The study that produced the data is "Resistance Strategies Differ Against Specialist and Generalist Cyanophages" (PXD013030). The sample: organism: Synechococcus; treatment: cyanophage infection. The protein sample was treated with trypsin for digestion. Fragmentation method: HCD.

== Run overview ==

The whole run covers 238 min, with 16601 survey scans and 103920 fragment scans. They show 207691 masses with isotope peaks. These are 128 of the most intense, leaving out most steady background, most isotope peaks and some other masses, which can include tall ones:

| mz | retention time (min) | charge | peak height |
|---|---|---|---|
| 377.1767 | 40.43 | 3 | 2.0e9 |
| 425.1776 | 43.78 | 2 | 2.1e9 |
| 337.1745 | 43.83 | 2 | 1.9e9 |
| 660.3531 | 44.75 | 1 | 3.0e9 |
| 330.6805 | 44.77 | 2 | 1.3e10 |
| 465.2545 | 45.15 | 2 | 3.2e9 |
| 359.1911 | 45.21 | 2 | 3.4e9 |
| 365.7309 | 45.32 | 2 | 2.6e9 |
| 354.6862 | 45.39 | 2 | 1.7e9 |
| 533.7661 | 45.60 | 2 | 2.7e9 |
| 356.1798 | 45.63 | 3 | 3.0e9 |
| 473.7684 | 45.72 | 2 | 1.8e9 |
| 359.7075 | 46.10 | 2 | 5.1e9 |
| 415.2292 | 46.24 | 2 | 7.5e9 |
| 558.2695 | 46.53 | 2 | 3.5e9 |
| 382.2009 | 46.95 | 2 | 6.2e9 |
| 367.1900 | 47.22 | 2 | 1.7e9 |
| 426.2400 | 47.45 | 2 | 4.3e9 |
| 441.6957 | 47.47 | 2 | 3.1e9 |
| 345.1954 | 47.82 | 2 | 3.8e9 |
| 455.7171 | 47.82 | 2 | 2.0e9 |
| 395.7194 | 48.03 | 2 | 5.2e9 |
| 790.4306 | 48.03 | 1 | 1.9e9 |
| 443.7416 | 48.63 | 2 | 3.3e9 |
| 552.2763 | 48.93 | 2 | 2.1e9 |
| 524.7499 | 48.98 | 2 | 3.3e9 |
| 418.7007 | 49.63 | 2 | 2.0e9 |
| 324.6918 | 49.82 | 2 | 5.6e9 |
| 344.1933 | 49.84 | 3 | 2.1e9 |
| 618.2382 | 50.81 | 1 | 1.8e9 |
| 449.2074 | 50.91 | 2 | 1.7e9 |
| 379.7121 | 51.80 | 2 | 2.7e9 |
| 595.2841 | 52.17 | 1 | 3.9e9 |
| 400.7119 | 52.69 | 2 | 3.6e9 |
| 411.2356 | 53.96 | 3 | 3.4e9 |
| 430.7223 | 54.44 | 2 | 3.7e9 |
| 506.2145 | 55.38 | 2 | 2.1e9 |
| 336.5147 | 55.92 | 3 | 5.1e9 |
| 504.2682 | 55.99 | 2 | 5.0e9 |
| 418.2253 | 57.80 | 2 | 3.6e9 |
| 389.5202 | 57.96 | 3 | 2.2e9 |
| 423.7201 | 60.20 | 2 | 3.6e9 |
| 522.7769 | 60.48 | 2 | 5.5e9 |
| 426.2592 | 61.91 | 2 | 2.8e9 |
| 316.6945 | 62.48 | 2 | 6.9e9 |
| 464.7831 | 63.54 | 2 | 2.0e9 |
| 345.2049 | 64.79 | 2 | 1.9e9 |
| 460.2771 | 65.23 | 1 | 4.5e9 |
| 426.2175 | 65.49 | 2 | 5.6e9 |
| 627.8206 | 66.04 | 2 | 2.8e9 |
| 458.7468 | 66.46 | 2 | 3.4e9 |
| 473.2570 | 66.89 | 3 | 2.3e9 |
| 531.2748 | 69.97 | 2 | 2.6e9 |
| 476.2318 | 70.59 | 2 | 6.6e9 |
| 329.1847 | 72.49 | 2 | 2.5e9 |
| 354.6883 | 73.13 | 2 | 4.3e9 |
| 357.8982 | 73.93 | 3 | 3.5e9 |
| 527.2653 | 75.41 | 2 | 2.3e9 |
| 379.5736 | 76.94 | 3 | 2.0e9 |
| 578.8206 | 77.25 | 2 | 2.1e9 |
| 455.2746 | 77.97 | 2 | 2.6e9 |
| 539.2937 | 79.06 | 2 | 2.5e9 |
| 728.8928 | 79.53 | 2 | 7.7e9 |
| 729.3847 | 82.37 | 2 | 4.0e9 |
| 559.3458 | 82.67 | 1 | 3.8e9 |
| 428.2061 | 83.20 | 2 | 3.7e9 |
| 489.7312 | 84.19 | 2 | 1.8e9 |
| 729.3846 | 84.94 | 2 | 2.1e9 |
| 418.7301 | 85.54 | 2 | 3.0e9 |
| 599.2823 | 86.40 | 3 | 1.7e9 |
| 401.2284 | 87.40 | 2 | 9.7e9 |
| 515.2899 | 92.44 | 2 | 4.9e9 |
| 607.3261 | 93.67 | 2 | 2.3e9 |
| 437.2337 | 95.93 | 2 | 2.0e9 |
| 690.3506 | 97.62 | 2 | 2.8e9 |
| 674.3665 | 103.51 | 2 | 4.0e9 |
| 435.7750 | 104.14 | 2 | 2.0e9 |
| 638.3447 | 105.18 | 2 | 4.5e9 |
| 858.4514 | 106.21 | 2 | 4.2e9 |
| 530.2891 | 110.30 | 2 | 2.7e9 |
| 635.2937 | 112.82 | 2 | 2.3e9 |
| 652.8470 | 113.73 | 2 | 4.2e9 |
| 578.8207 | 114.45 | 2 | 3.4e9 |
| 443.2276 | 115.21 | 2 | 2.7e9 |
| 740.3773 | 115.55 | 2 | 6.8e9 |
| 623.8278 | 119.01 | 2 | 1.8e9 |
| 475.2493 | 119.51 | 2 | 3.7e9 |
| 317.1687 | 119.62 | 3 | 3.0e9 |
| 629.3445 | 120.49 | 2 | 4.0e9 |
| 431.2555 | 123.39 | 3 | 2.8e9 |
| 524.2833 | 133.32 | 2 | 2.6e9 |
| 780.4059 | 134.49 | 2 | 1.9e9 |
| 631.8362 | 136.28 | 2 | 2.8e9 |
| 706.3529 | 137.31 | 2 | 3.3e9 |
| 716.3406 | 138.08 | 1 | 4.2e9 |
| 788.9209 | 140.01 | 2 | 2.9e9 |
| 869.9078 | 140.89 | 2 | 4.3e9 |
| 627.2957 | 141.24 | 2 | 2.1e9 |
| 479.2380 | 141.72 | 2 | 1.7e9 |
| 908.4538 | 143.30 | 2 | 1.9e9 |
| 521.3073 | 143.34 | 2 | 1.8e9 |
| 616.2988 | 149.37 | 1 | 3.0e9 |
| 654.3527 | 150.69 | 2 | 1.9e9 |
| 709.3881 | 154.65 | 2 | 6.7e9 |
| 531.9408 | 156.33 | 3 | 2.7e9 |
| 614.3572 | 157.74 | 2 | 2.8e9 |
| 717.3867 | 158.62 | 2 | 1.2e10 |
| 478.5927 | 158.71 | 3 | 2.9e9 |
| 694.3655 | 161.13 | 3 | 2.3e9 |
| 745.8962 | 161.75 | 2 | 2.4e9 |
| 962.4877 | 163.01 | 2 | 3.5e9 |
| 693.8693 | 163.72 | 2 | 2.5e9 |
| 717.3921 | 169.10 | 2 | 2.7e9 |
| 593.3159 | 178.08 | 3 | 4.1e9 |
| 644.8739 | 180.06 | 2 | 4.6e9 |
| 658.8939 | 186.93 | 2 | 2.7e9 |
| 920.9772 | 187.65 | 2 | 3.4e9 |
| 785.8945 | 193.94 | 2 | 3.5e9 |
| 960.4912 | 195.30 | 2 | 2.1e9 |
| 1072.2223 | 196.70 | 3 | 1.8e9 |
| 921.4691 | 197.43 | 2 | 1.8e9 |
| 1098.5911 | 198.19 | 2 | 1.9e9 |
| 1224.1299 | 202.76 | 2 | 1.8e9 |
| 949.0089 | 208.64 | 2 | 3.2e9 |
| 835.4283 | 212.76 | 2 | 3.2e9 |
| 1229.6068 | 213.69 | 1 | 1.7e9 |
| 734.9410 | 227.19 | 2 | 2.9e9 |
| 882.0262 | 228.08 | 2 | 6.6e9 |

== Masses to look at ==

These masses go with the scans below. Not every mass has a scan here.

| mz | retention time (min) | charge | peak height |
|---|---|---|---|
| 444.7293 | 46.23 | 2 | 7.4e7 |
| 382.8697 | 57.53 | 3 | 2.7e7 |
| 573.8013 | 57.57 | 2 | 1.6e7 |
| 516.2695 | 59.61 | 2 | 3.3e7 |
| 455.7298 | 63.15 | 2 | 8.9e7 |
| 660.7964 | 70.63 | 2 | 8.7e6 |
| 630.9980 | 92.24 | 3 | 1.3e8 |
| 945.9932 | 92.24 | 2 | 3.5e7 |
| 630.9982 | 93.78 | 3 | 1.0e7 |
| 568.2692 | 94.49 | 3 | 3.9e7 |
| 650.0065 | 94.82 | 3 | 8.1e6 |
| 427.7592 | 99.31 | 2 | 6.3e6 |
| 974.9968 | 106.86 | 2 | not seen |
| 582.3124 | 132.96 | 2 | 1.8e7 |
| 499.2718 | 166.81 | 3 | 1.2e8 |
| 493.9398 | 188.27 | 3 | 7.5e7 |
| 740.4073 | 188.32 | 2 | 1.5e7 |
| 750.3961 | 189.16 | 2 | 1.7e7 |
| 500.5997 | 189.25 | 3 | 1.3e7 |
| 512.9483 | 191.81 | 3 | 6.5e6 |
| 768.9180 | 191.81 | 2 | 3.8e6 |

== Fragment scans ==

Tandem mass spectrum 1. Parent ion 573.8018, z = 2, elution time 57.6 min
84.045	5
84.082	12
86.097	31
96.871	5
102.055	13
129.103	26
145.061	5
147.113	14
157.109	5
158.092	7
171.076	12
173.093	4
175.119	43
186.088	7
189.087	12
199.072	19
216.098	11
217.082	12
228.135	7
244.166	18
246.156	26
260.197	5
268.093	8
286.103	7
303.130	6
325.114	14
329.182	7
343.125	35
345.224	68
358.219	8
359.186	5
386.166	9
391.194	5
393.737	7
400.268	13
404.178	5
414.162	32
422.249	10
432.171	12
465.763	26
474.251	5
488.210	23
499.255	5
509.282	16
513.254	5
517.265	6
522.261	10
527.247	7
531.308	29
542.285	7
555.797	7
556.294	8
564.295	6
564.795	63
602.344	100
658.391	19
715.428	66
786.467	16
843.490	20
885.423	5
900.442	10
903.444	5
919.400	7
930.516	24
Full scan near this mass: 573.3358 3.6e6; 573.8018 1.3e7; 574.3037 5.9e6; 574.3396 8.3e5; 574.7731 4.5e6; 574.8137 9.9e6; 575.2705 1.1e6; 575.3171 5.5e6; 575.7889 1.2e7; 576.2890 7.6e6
Proposed peptide: ESSGAIAMRPK (99%)
Matched peaks: 84.045 (imm. E-H2O); 84.082 (imm. K-NH3); 86.097 (imm. L/I); 102.055 (a1+); 129.103 (y1-H2O+); 145.061 (int SG); 147.113 (y1+); 189.087 (a2+); 199.072 (b2-H2O+); 216.098 (int SGA); 217.082 (b2+); 244.166 (y2+); 286.103 (b3-H2O+); 303.130 (int SSGA); 329.182 (int SGAI); 343.125 (b4-H2O+); 358.219 (y6++); 359.186 (int AMR); 393.737 (y7++); 400.268 (y3+); 404.178 (a5+); 414.162 (b5-H2O+); 422.249 (y8++); 432.171 (b5+); 465.763 (y9++); 509.282 (y10++); 527.247 (b6-H2O+); 531.308 (y4+); 564.795 (precursor-H2O++); 602.344 (y5+); 715.428 (y6+); 786.467 (y7+); 843.490 (y8+); 885.423 (b9-H2O+); 903.444 (b9+); 930.516 (y9+)

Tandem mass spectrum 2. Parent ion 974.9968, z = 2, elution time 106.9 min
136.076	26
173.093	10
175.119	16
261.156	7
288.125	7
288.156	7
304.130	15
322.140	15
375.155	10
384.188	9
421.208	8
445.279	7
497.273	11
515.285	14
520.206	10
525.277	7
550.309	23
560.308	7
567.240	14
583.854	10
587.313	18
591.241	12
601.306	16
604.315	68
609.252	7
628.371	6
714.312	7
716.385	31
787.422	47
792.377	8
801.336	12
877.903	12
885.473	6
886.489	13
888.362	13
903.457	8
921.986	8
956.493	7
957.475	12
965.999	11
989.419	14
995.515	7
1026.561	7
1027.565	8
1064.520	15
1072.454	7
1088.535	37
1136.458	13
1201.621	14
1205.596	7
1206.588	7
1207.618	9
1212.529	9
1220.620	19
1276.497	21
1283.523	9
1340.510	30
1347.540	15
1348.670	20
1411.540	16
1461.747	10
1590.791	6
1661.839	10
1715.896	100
Proposed peptide: TK(+58.01)AEIQGVTEETTTGVAR (40%)
Matched peaks: 175.119 (y1+); 288.156 (b2+); 587.313 (y6-NH3+); 885.473 (b8+); 965.999 (precursor-H2O++); 1064.520 (y10+); 1220.620 (y12+); 1348.670 (y13+); 1461.747 (y14+); 1590.791 (y15+); 1661.839 (y16+)

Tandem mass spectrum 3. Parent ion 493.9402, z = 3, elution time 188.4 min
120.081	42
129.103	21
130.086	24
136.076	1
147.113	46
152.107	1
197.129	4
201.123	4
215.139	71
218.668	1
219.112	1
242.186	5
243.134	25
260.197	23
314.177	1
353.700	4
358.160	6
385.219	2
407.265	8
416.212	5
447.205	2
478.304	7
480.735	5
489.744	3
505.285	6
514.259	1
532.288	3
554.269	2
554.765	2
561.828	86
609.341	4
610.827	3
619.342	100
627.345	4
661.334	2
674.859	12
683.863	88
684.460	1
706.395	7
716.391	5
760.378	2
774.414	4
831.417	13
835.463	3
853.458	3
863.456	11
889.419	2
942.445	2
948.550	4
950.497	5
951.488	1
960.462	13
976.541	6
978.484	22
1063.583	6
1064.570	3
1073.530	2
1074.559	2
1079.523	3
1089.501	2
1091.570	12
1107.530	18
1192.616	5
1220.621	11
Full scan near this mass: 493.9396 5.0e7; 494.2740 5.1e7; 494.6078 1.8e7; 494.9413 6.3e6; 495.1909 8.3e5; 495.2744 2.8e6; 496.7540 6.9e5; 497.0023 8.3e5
Proposed peptide: LEDIRFPMAFIK (99%)
Matched peaks: 120.081 (imm. F); 129.103 (y1-H2O+); 130.086 (y1-NH3+); 147.113 (y1+); 215.139 (a2+); 219.112 (int AF); 242.186 (y2-H2O+); 243.134 (b2+); 260.197 (y2+); 314.177 (b5++); 353.700 (y6++); 358.160 (b3+); 385.219 (int DIR); 407.265 (y3+); 447.205 (int FPMA); 478.304 (y4+); 505.285 (y8++); 514.259 (int EDIR); 532.288 (int DIRF); 561.828 (y9++); 609.341 (y5+); 610.827 (y10-NH3++); 619.342 (y10++); 627.345 (b5+); 674.859 (y11-H2O++); 683.863 (y11++); 706.395 (y6+); 774.414 (b6+); 853.458 (y7+); 1192.616 (a10+); 1220.621 (b10+)

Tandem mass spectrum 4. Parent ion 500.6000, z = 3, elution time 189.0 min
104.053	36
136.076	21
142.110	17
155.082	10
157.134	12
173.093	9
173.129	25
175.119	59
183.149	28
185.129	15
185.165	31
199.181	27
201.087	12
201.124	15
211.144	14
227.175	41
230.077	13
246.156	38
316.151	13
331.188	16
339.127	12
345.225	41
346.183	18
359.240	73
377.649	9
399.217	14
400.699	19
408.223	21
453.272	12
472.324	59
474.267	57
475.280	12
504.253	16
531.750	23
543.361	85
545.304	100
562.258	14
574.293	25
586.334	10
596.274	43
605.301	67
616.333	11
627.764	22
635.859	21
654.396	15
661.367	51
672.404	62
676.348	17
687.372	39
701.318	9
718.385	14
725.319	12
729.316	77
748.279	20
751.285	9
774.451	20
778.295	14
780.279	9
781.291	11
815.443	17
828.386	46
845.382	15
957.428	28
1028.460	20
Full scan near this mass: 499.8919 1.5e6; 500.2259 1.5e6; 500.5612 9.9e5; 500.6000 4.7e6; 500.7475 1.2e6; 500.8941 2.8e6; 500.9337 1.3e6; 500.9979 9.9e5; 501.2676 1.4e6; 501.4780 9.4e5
Proposed peptide: DNVRDEVEALLAR (99%)
Matched peaks: 175.119 (y1+); 230.077 (b2+); 246.156 (y2+); 359.240 (y3+); 472.324 (y4+); 543.361 (y5+); 635.859 (y11++); 654.396 (y6-H2O+); 672.404 (y6+); 701.318 (a6+); 729.316 (b6+); 828.386 (b7+); 957.428 (b8+); 1028.460 (b9+)

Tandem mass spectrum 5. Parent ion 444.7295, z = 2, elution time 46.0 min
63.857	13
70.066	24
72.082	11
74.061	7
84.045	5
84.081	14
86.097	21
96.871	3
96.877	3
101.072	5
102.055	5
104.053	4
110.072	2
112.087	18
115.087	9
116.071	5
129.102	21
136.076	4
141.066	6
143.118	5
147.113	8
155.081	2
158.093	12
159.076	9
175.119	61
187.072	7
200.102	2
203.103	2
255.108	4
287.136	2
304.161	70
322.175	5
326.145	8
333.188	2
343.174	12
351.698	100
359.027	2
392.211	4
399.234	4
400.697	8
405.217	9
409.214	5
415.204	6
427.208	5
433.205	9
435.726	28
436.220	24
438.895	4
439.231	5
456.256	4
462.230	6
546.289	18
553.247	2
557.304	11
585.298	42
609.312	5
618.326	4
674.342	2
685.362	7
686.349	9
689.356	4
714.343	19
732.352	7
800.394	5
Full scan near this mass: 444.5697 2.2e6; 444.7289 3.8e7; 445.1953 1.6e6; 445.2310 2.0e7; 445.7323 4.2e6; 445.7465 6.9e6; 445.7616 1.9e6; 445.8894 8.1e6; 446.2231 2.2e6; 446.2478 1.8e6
Proposed peptide: ADRLEER (99%)
Matched peaks: 84.045 (imm. E-H2O); 86.097 (imm. L/I); 102.055 (imm. E); 112.087 (imm. R-NH3); 158.093 (y1-NH3+); 159.076 (a2+); 175.119 (y1+); 187.072 (b2+); 287.136 (y2-NH3+); 304.161 (y2+); 326.145 (b3-NH3+); 343.174 (b3+); 351.698 (y5++); 399.234 (int RLE); 400.697 (y6-NH3++); 409.214 (y6++); 433.205 (y3+); 435.726 (precursor-H2O++); 436.220 (precursor-NH3++); 439.231 (b4-NH3+); 456.256 (b4+); 546.289 (y4+); 557.304 (a5+); 585.298 (b5+); 685.362 (y5-NH3+); 686.349 (a6+); 714.343 (b6+); 800.394 (y6-NH3+)

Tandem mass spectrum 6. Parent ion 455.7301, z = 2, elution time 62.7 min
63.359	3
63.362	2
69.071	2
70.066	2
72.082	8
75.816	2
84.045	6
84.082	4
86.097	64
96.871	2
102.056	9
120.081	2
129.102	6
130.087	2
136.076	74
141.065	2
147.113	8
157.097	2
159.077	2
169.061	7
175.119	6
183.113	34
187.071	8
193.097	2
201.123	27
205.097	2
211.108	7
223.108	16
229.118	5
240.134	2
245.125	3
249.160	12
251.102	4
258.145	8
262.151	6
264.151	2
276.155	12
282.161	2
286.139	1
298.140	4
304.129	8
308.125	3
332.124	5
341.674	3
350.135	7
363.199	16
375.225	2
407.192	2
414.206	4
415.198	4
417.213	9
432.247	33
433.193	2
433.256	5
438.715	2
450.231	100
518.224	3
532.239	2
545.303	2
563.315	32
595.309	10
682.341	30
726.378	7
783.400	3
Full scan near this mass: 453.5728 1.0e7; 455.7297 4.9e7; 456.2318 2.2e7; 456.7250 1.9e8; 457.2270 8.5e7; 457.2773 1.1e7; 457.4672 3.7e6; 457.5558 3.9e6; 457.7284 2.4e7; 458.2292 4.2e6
Proposed peptide: EVSYGVEK (98%)
Matched peaks: 72.082 (imm. V); 84.045 (imm. E-H2O); 84.082 (imm. K-NH3); 102.056 (a1+); 129.102 (y1-H2O+); 130.087 (y1-NH3+); 136.076 (imm. Y); 147.113 (y1+); 201.123 (a2+); 211.108 (b2-H2O+); 229.118 (b2+); 258.145 (y2-H2O+); 276.155 (y2+); 286.139 (int GVE); 298.140 (b3-H2O+); 308.125 (int SYG); 341.674 (y6++); 375.225 (y3+); 407.192 (int VSYG); 432.247 (y4+); 518.224 (b5-H2O+); 595.309 (y5+); 682.341 (y6+)
Probable co-eluting peptide: EGYISTSR (2+, m/z 456.73): 175.119 (y1+); 187.071 (b2+); 262.151 (y2+); 350.135 (b3+); 363.199 (y3+); 450.231 (y4+); 563.315 (y5+); 726.378 (y6+); 783.400 (y7+)

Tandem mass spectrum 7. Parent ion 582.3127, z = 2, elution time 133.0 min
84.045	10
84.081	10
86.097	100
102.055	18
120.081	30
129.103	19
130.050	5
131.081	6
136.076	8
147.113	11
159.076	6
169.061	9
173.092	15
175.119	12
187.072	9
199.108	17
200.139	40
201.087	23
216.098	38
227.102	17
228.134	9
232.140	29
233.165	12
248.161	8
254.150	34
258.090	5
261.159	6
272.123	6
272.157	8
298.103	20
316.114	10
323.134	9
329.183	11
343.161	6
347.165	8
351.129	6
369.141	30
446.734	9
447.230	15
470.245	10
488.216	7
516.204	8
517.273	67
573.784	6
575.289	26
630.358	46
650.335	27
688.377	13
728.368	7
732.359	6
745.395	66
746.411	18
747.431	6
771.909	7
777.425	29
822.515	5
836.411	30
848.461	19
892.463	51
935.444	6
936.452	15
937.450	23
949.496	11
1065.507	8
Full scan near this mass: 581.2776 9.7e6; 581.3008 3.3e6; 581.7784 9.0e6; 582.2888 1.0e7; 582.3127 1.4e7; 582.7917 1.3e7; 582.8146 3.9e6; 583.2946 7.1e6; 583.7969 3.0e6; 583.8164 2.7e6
Proposed peptide: GTIFGLQTNGR (99%)
Matched peaks: 84.045 (imm. Q-NH3); 86.097 (imm. L/I); 120.081 (imm. F); 131.081 (a2+); 159.076 (b2+); 175.119 (y1+); 232.140 (y2+); 254.150 (b3-H2O+); 272.157 (b3+); 446.734 (y8++); 447.230 (y4+); 575.289 (y5+); 688.377 (y6+); 728.368 (y7-NH3+); 745.395 (y7+); 892.463 (y8+)
Probable co-eluting peptide: EGEAFIGLDGR (2+, m/z 582.29): 187.072 (b2+); 316.114 (b3+); 347.165 (y3+); 517.273 (y5+); 630.358 (y6+); 777.425 (y7+); 848.461 (y8+)

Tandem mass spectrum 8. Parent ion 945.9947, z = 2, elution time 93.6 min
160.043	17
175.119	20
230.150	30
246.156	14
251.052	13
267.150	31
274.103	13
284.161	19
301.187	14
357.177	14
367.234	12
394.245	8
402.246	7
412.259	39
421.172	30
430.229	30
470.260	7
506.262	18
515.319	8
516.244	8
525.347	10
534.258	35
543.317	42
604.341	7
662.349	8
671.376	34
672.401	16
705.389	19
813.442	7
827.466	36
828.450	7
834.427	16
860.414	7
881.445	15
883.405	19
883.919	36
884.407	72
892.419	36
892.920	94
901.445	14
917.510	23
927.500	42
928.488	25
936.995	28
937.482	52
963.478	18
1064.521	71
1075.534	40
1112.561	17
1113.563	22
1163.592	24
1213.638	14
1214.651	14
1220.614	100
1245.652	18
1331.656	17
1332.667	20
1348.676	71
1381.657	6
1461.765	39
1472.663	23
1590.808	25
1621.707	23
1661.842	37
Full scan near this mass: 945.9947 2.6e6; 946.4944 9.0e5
Proposed peptide: TKAEIQGVTEETTTGVAR (99%)
Matched peaks: 175.119 (y1+); 230.150 (b2+); 246.156 (y2+); 284.161 (b3-NH3+); 301.187 (b3+); 402.246 (y4+); 430.229 (b4+); 515.319 (a5+); 543.317 (b5+); 604.341 (y6+); 671.376 (b6+); 705.389 (y7+); 827.466 (b8+); 834.427 (y8+); 936.995 (precursor-H2O++); 937.482 (precursor-NH3++); 963.478 (y9+); 1064.521 (y10+); 1163.592 (y11+); 1220.614 (y12+); 1331.656 (y13-NH3+); 1332.667 (y13-NH3+ isotope); 1348.676 (y13+); 1461.765 (y14+); 1590.808 (y15+); 1661.842 (y16+)

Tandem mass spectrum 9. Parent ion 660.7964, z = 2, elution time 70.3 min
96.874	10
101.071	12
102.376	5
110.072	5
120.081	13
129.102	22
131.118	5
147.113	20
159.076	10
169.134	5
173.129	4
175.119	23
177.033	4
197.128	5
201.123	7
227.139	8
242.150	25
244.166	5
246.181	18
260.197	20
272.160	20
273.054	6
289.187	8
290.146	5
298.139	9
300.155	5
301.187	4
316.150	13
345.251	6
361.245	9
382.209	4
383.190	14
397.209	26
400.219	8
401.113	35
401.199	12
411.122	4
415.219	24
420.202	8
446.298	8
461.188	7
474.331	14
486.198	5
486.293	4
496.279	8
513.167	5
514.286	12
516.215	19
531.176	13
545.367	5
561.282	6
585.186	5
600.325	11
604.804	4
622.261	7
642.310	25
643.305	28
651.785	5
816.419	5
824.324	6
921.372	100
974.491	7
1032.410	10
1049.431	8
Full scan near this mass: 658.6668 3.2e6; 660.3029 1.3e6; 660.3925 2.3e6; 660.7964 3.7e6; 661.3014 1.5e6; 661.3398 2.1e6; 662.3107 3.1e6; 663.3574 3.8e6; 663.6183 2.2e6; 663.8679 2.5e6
Proposed peptide: SAIQPSDSDMGGR (99%)
Matched peaks: 101.071 (imm. Q); 159.076 (b2+); 175.119 (y1+); 244.166 (a3+); 272.160 (b3+); 382.209 (b4-H2O+); 383.190 (b4-NH3+); 400.219 (b4+); 420.202 (y4+); 461.188 (y9++); 516.215 (y10-H2O++); 622.261 (y6+); 651.785 (precursor-H2O++); 824.324 (y8+); 921.372 (y9+); 1049.431 (y10+)

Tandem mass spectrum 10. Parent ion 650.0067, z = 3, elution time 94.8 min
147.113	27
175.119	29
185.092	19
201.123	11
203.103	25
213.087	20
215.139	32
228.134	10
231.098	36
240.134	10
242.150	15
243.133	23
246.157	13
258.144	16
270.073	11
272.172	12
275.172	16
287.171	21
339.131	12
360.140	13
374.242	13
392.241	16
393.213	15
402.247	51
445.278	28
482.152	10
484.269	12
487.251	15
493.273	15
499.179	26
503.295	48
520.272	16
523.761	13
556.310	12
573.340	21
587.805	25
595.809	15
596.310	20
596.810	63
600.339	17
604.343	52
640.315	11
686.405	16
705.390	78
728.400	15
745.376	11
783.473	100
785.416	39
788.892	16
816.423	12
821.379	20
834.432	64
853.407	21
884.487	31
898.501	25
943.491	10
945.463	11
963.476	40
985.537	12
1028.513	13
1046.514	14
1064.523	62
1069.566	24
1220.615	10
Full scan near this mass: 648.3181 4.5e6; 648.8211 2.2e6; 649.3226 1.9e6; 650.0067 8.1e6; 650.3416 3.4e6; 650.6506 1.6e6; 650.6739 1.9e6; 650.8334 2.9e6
Proposed peptide: TK(+57.02)AEIQGVTEETTTGVAR (45%); else (+57.02)-TKAEIQGVTEETTTGVAR (25%)
Too few site-determining ions to place the modification firmly.
Matched peaks (best match): 175.119 (y1+); 185.092 (int TT-H2O); 201.123 (int VT); 203.103 (int TT); 213.087 (int TE-H2O); 215.139 (int EI-CO); 228.134 (int GVA); 231.098 (int TE); 240.134 (int GVT-H2O); 242.150 (int IQ); 243.133 (int EI); 246.157 (y2+); 258.144 (int GVT); 287.171 (b2+); 360.140 (int TEE); 393.213 (b7++); 402.247 (y4+); 484.269 (b9-H2O++); 487.251 (b4+); 493.273 (b9++); 503.295 (y5+); 523.761 (y10-H2O++); 600.339 (b5+); 604.343 (y6+); 705.390 (y7+); 728.400 (b6+); 785.416 (b7+); 816.423 (y8-H2O+); 834.432 (y8+); 884.487 (b8+); 945.463 (y9-H2O+); 963.476 (y9+); 985.537 (b9+); 1046.514 (y10-H2O+); 1064.523 (y10+); 1220.615 (y12+)

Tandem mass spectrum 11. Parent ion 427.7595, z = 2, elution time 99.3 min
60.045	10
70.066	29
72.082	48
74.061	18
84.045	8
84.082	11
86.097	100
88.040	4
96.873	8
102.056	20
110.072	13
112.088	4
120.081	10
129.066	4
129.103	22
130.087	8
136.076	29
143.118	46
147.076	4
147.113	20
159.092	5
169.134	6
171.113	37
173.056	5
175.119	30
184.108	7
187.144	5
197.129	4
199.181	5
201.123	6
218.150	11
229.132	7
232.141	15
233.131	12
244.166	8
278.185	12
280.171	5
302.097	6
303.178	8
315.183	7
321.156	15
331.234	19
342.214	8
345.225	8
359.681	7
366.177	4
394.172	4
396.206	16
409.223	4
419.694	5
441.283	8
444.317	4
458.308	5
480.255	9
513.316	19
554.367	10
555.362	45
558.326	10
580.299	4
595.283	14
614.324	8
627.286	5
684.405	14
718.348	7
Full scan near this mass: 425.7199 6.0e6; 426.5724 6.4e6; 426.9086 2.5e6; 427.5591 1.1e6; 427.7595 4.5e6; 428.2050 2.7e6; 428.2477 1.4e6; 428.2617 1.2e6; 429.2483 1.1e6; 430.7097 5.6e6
Proposed peptide: AVEPLLGR (99%)
Matched peaks: 70.066 (imm. P); 72.082 (imm. V); 84.045 (imm. E-H2O); 86.097 (imm. L/I); 102.056 (imm. E); 112.088 (imm. R-NH3); 143.118 (a2+); 171.113 (b2+); 175.119 (y1+); 232.141 (y2+); 278.185 (y5++); 345.225 (y3+); 441.283 (y4-NH3+); 458.308 (y4+); 555.362 (y5+); 684.405 (y6+)

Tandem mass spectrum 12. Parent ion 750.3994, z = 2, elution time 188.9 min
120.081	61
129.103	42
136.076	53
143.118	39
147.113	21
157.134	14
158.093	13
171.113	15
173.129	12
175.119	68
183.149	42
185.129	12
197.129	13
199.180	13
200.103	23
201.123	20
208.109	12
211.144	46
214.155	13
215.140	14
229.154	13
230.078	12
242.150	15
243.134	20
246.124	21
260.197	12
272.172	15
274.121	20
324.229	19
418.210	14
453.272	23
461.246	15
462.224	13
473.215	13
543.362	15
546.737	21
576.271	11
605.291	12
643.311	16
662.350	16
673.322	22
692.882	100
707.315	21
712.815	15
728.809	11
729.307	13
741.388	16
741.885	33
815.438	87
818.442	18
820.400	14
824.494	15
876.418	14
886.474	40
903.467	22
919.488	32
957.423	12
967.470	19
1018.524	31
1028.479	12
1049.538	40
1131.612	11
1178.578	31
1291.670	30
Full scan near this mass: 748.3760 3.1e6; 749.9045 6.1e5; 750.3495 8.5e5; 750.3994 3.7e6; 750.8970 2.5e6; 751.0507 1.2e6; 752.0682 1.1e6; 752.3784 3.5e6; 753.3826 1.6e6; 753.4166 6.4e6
Same neutral mass as scan 4, at another charge and at about the same time. Recurring here: scan 4's b2+, b8+, y1+ and y5+.
Proposed peptide: DNVRDEVEALLAR (90%)
Matched peaks: 158.093 (y1-NH3+); 175.119 (y1+); 230.078 (b2+); 543.362 (y5+); 692.882 (y12++); 741.388 (precursor-H2O++); 741.885 (precursor-NH3++); 957.423 (b8+)

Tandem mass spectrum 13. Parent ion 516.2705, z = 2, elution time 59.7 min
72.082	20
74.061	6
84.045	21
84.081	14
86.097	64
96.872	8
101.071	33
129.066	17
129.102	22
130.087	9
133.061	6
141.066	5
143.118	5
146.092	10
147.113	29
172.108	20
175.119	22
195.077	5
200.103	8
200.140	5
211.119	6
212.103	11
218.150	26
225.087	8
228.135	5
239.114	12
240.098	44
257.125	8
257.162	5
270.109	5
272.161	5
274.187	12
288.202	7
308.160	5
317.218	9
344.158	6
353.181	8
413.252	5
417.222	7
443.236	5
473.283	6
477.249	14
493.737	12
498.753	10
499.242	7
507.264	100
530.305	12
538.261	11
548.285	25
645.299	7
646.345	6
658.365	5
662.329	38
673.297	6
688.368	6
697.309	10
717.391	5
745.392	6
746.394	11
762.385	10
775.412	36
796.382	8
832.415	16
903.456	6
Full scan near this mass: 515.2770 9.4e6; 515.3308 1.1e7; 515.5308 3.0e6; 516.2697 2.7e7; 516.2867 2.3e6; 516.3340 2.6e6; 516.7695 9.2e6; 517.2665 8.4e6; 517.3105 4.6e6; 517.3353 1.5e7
Proposed peptide: QQLNAC(+57.02)VAK (99%)
Matched peaks: 72.082 (imm. V); 84.045 (imm. Q-NH3); 84.081 (imm. K-NH3); 86.097 (imm. L/I); 101.071 (a1+); 129.102 (y1-H2O+); 130.087 (y1-NH3+); 147.113 (y1+); 200.140 (y2-H2O+); 218.150 (y2+); 228.135 (int LN); 239.114 (b2-H2O+); 240.098 (b2-NH3+); 257.125 (b2+); 317.218 (y3+); 353.181 (b3-NH3+); 477.249 (y4+); 507.264 (precursor-H2O++); 538.261 (b5-NH3+); 548.285 (y5+); 645.299 (y6-NH3+); 662.329 (y6+); 697.309 (b6-H2O+); 775.412 (y7+); 796.382 (b7-H2O+)

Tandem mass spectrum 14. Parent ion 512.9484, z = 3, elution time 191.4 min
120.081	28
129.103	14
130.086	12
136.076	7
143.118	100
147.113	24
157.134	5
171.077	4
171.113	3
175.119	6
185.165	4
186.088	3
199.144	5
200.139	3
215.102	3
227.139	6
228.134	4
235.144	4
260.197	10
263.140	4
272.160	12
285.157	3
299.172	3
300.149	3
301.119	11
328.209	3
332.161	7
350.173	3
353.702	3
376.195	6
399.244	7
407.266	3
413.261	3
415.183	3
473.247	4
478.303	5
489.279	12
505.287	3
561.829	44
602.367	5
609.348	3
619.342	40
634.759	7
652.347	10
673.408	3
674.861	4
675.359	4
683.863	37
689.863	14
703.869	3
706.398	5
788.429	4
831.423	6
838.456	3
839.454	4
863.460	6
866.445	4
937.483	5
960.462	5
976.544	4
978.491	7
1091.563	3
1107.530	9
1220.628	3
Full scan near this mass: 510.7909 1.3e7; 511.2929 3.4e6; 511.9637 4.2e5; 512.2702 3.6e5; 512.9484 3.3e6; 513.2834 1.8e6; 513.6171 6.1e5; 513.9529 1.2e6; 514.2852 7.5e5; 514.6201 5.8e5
Relative to scan 3, this peptide measures about 57.02 Da heavier. Shared peaks include that scan's y4+, y5+, y6+, y6++, y8++, y9++, y10++ and y11++. Shifted by that mass: that scan's b3+ to 415.183.
Proposed peptide: (+57.02)-LEDIRFPMAFIK (85%)
Matched peaks: 120.081 (imm. F); 129.103 (y1-H2O+); 130.086 (y1-NH3+); 143.118 (a1+); 147.113 (y1+); 171.113 (b1+); 260.197 (y2+); 272.160 (a2+); 353.702 (y6++); 407.266 (y3+); 415.183 (b3+); 478.303 (y4+); 505.287 (y8++); 561.829 (y9++); 609.348 (y5+); 619.342 (y10++); 674.861 (y11-H2O++); 675.359 (y11-H2O++ isotope); 683.863 (y11++); 706.398 (y6+)

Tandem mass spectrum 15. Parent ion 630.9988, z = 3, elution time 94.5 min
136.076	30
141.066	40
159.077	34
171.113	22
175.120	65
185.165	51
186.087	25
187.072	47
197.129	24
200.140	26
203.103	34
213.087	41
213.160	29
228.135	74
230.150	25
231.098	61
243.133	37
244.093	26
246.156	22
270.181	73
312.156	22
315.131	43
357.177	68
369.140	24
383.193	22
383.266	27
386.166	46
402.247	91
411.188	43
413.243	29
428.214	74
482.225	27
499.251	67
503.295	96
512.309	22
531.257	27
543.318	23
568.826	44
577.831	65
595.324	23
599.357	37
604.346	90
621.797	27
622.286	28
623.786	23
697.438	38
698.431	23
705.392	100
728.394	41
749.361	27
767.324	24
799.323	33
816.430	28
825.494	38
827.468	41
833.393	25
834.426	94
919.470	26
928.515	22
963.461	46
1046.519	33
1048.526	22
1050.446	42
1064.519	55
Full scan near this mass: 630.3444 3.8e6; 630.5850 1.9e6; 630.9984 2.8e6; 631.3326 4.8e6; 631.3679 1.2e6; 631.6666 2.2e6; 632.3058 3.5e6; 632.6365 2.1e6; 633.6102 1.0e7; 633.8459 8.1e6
Same neutral mass as scan 8, in a different charge state. Recurring here: that scan's y1+, y2+, y4+, y6+, y7+, y8+, y9+ and y10+.
Proposed peptide: TKAEIQGVTEETTTGVAR (99%)
Matched peaks: 175.120 (y1+); 228.135 (int GVA); 230.150 (b2+); 246.156 (y2+); 402.247 (y4+); 428.214 (int EIQG); 503.295 (y5+); 543.318 (b5+); 604.346 (y6+); 705.392 (y7+); 728.394 (b7+); 816.430 (y8-H2O+); 827.468 (b8+); 834.426 (y8+); 928.515 (b9+); 963.461 (y9+); 1046.519 (y10-H2O+); 1064.519 (y10+)

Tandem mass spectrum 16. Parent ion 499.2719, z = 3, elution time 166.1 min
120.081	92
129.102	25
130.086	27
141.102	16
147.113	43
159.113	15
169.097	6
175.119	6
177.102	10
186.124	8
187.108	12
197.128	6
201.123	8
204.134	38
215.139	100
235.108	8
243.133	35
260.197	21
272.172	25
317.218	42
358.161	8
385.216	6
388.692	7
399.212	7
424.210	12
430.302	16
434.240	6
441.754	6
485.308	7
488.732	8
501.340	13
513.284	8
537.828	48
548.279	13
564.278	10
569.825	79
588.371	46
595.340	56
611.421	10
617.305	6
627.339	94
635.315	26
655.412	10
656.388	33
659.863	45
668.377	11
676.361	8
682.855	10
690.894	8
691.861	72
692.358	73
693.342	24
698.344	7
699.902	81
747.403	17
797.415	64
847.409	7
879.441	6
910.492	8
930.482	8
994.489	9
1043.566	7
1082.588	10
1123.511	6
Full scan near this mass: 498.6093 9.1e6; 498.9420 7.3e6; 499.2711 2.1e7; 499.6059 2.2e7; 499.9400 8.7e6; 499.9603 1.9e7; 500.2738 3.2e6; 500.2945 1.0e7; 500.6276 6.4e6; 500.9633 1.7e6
Compared with scan 3, this peptide measures about 16.00 Da heavier. Recurring here: scan 3's b2+, b3+, b5+, y1+ and y2+. Moved by the same mass, divided by the ion's charge: scan 3's y8++ to 513.284, y9++ to 569.825, y11++ to 691.861.
Proposed peptide: LEDIRFPM(+15.99)AFIK (99%)
Matched peaks: 120.081 (imm. F); 129.102 (y1-H2O+); 130.086 (y1-NH3+); 147.113 (y1+); 204.134 (y3++); 215.139 (a2+); 243.133 (b2+); 260.197 (y2+); 358.161 (b3+); 385.216 (int DIR); 513.284 (y8++); 537.828 (y9-CH4SO++); 569.825 (y9++); 627.339 (b5+); 659.863 (y11-CH4SO++); 682.855 (y11-H2O++); 691.861 (y11++); 692.358 (y11++ isotope)

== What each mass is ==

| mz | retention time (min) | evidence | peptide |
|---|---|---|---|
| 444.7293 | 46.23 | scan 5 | ADRLEER |
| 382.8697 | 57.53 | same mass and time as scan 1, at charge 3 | ESSGAIAMRPK |
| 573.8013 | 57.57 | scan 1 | ESSGAIAMRPK |
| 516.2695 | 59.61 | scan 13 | QQLNAC(+57.02)VAK |
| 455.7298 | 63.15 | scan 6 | EVSYGVEK |
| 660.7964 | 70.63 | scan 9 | SAIQPSDSDMGGR |
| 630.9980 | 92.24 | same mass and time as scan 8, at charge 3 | TKAEIQGVTEETTTGVAR |
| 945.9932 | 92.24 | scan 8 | TKAEIQGVTEETTTGVAR |
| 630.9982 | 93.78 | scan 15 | TKAEIQGVTEETTTGVAR |
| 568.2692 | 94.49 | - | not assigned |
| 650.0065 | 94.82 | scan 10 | TK(+57.02)AEIQGVTEETTTGVAR (only a guess) |
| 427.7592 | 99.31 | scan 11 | AVEPLLGR |
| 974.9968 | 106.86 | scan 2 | TK(+58.01)AEIQGVTEETTTGVAR (only a guess) |
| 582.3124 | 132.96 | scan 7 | GTIFGLQTNGR |
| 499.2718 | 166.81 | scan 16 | LEDIRFPM(+15.99)AFIK |
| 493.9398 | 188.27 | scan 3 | LEDIRFPMAFIK |
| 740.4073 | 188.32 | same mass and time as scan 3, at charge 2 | LEDIRFPMAFIK |
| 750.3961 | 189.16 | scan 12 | DNVRDEVEALLAR |
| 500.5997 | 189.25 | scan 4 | DNVRDEVEALLAR |
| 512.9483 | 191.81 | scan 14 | (+57.02)-LEDIRFPMAFIK |
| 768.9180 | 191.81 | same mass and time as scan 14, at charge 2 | (+57.02)-LEDIRFPMAFIK |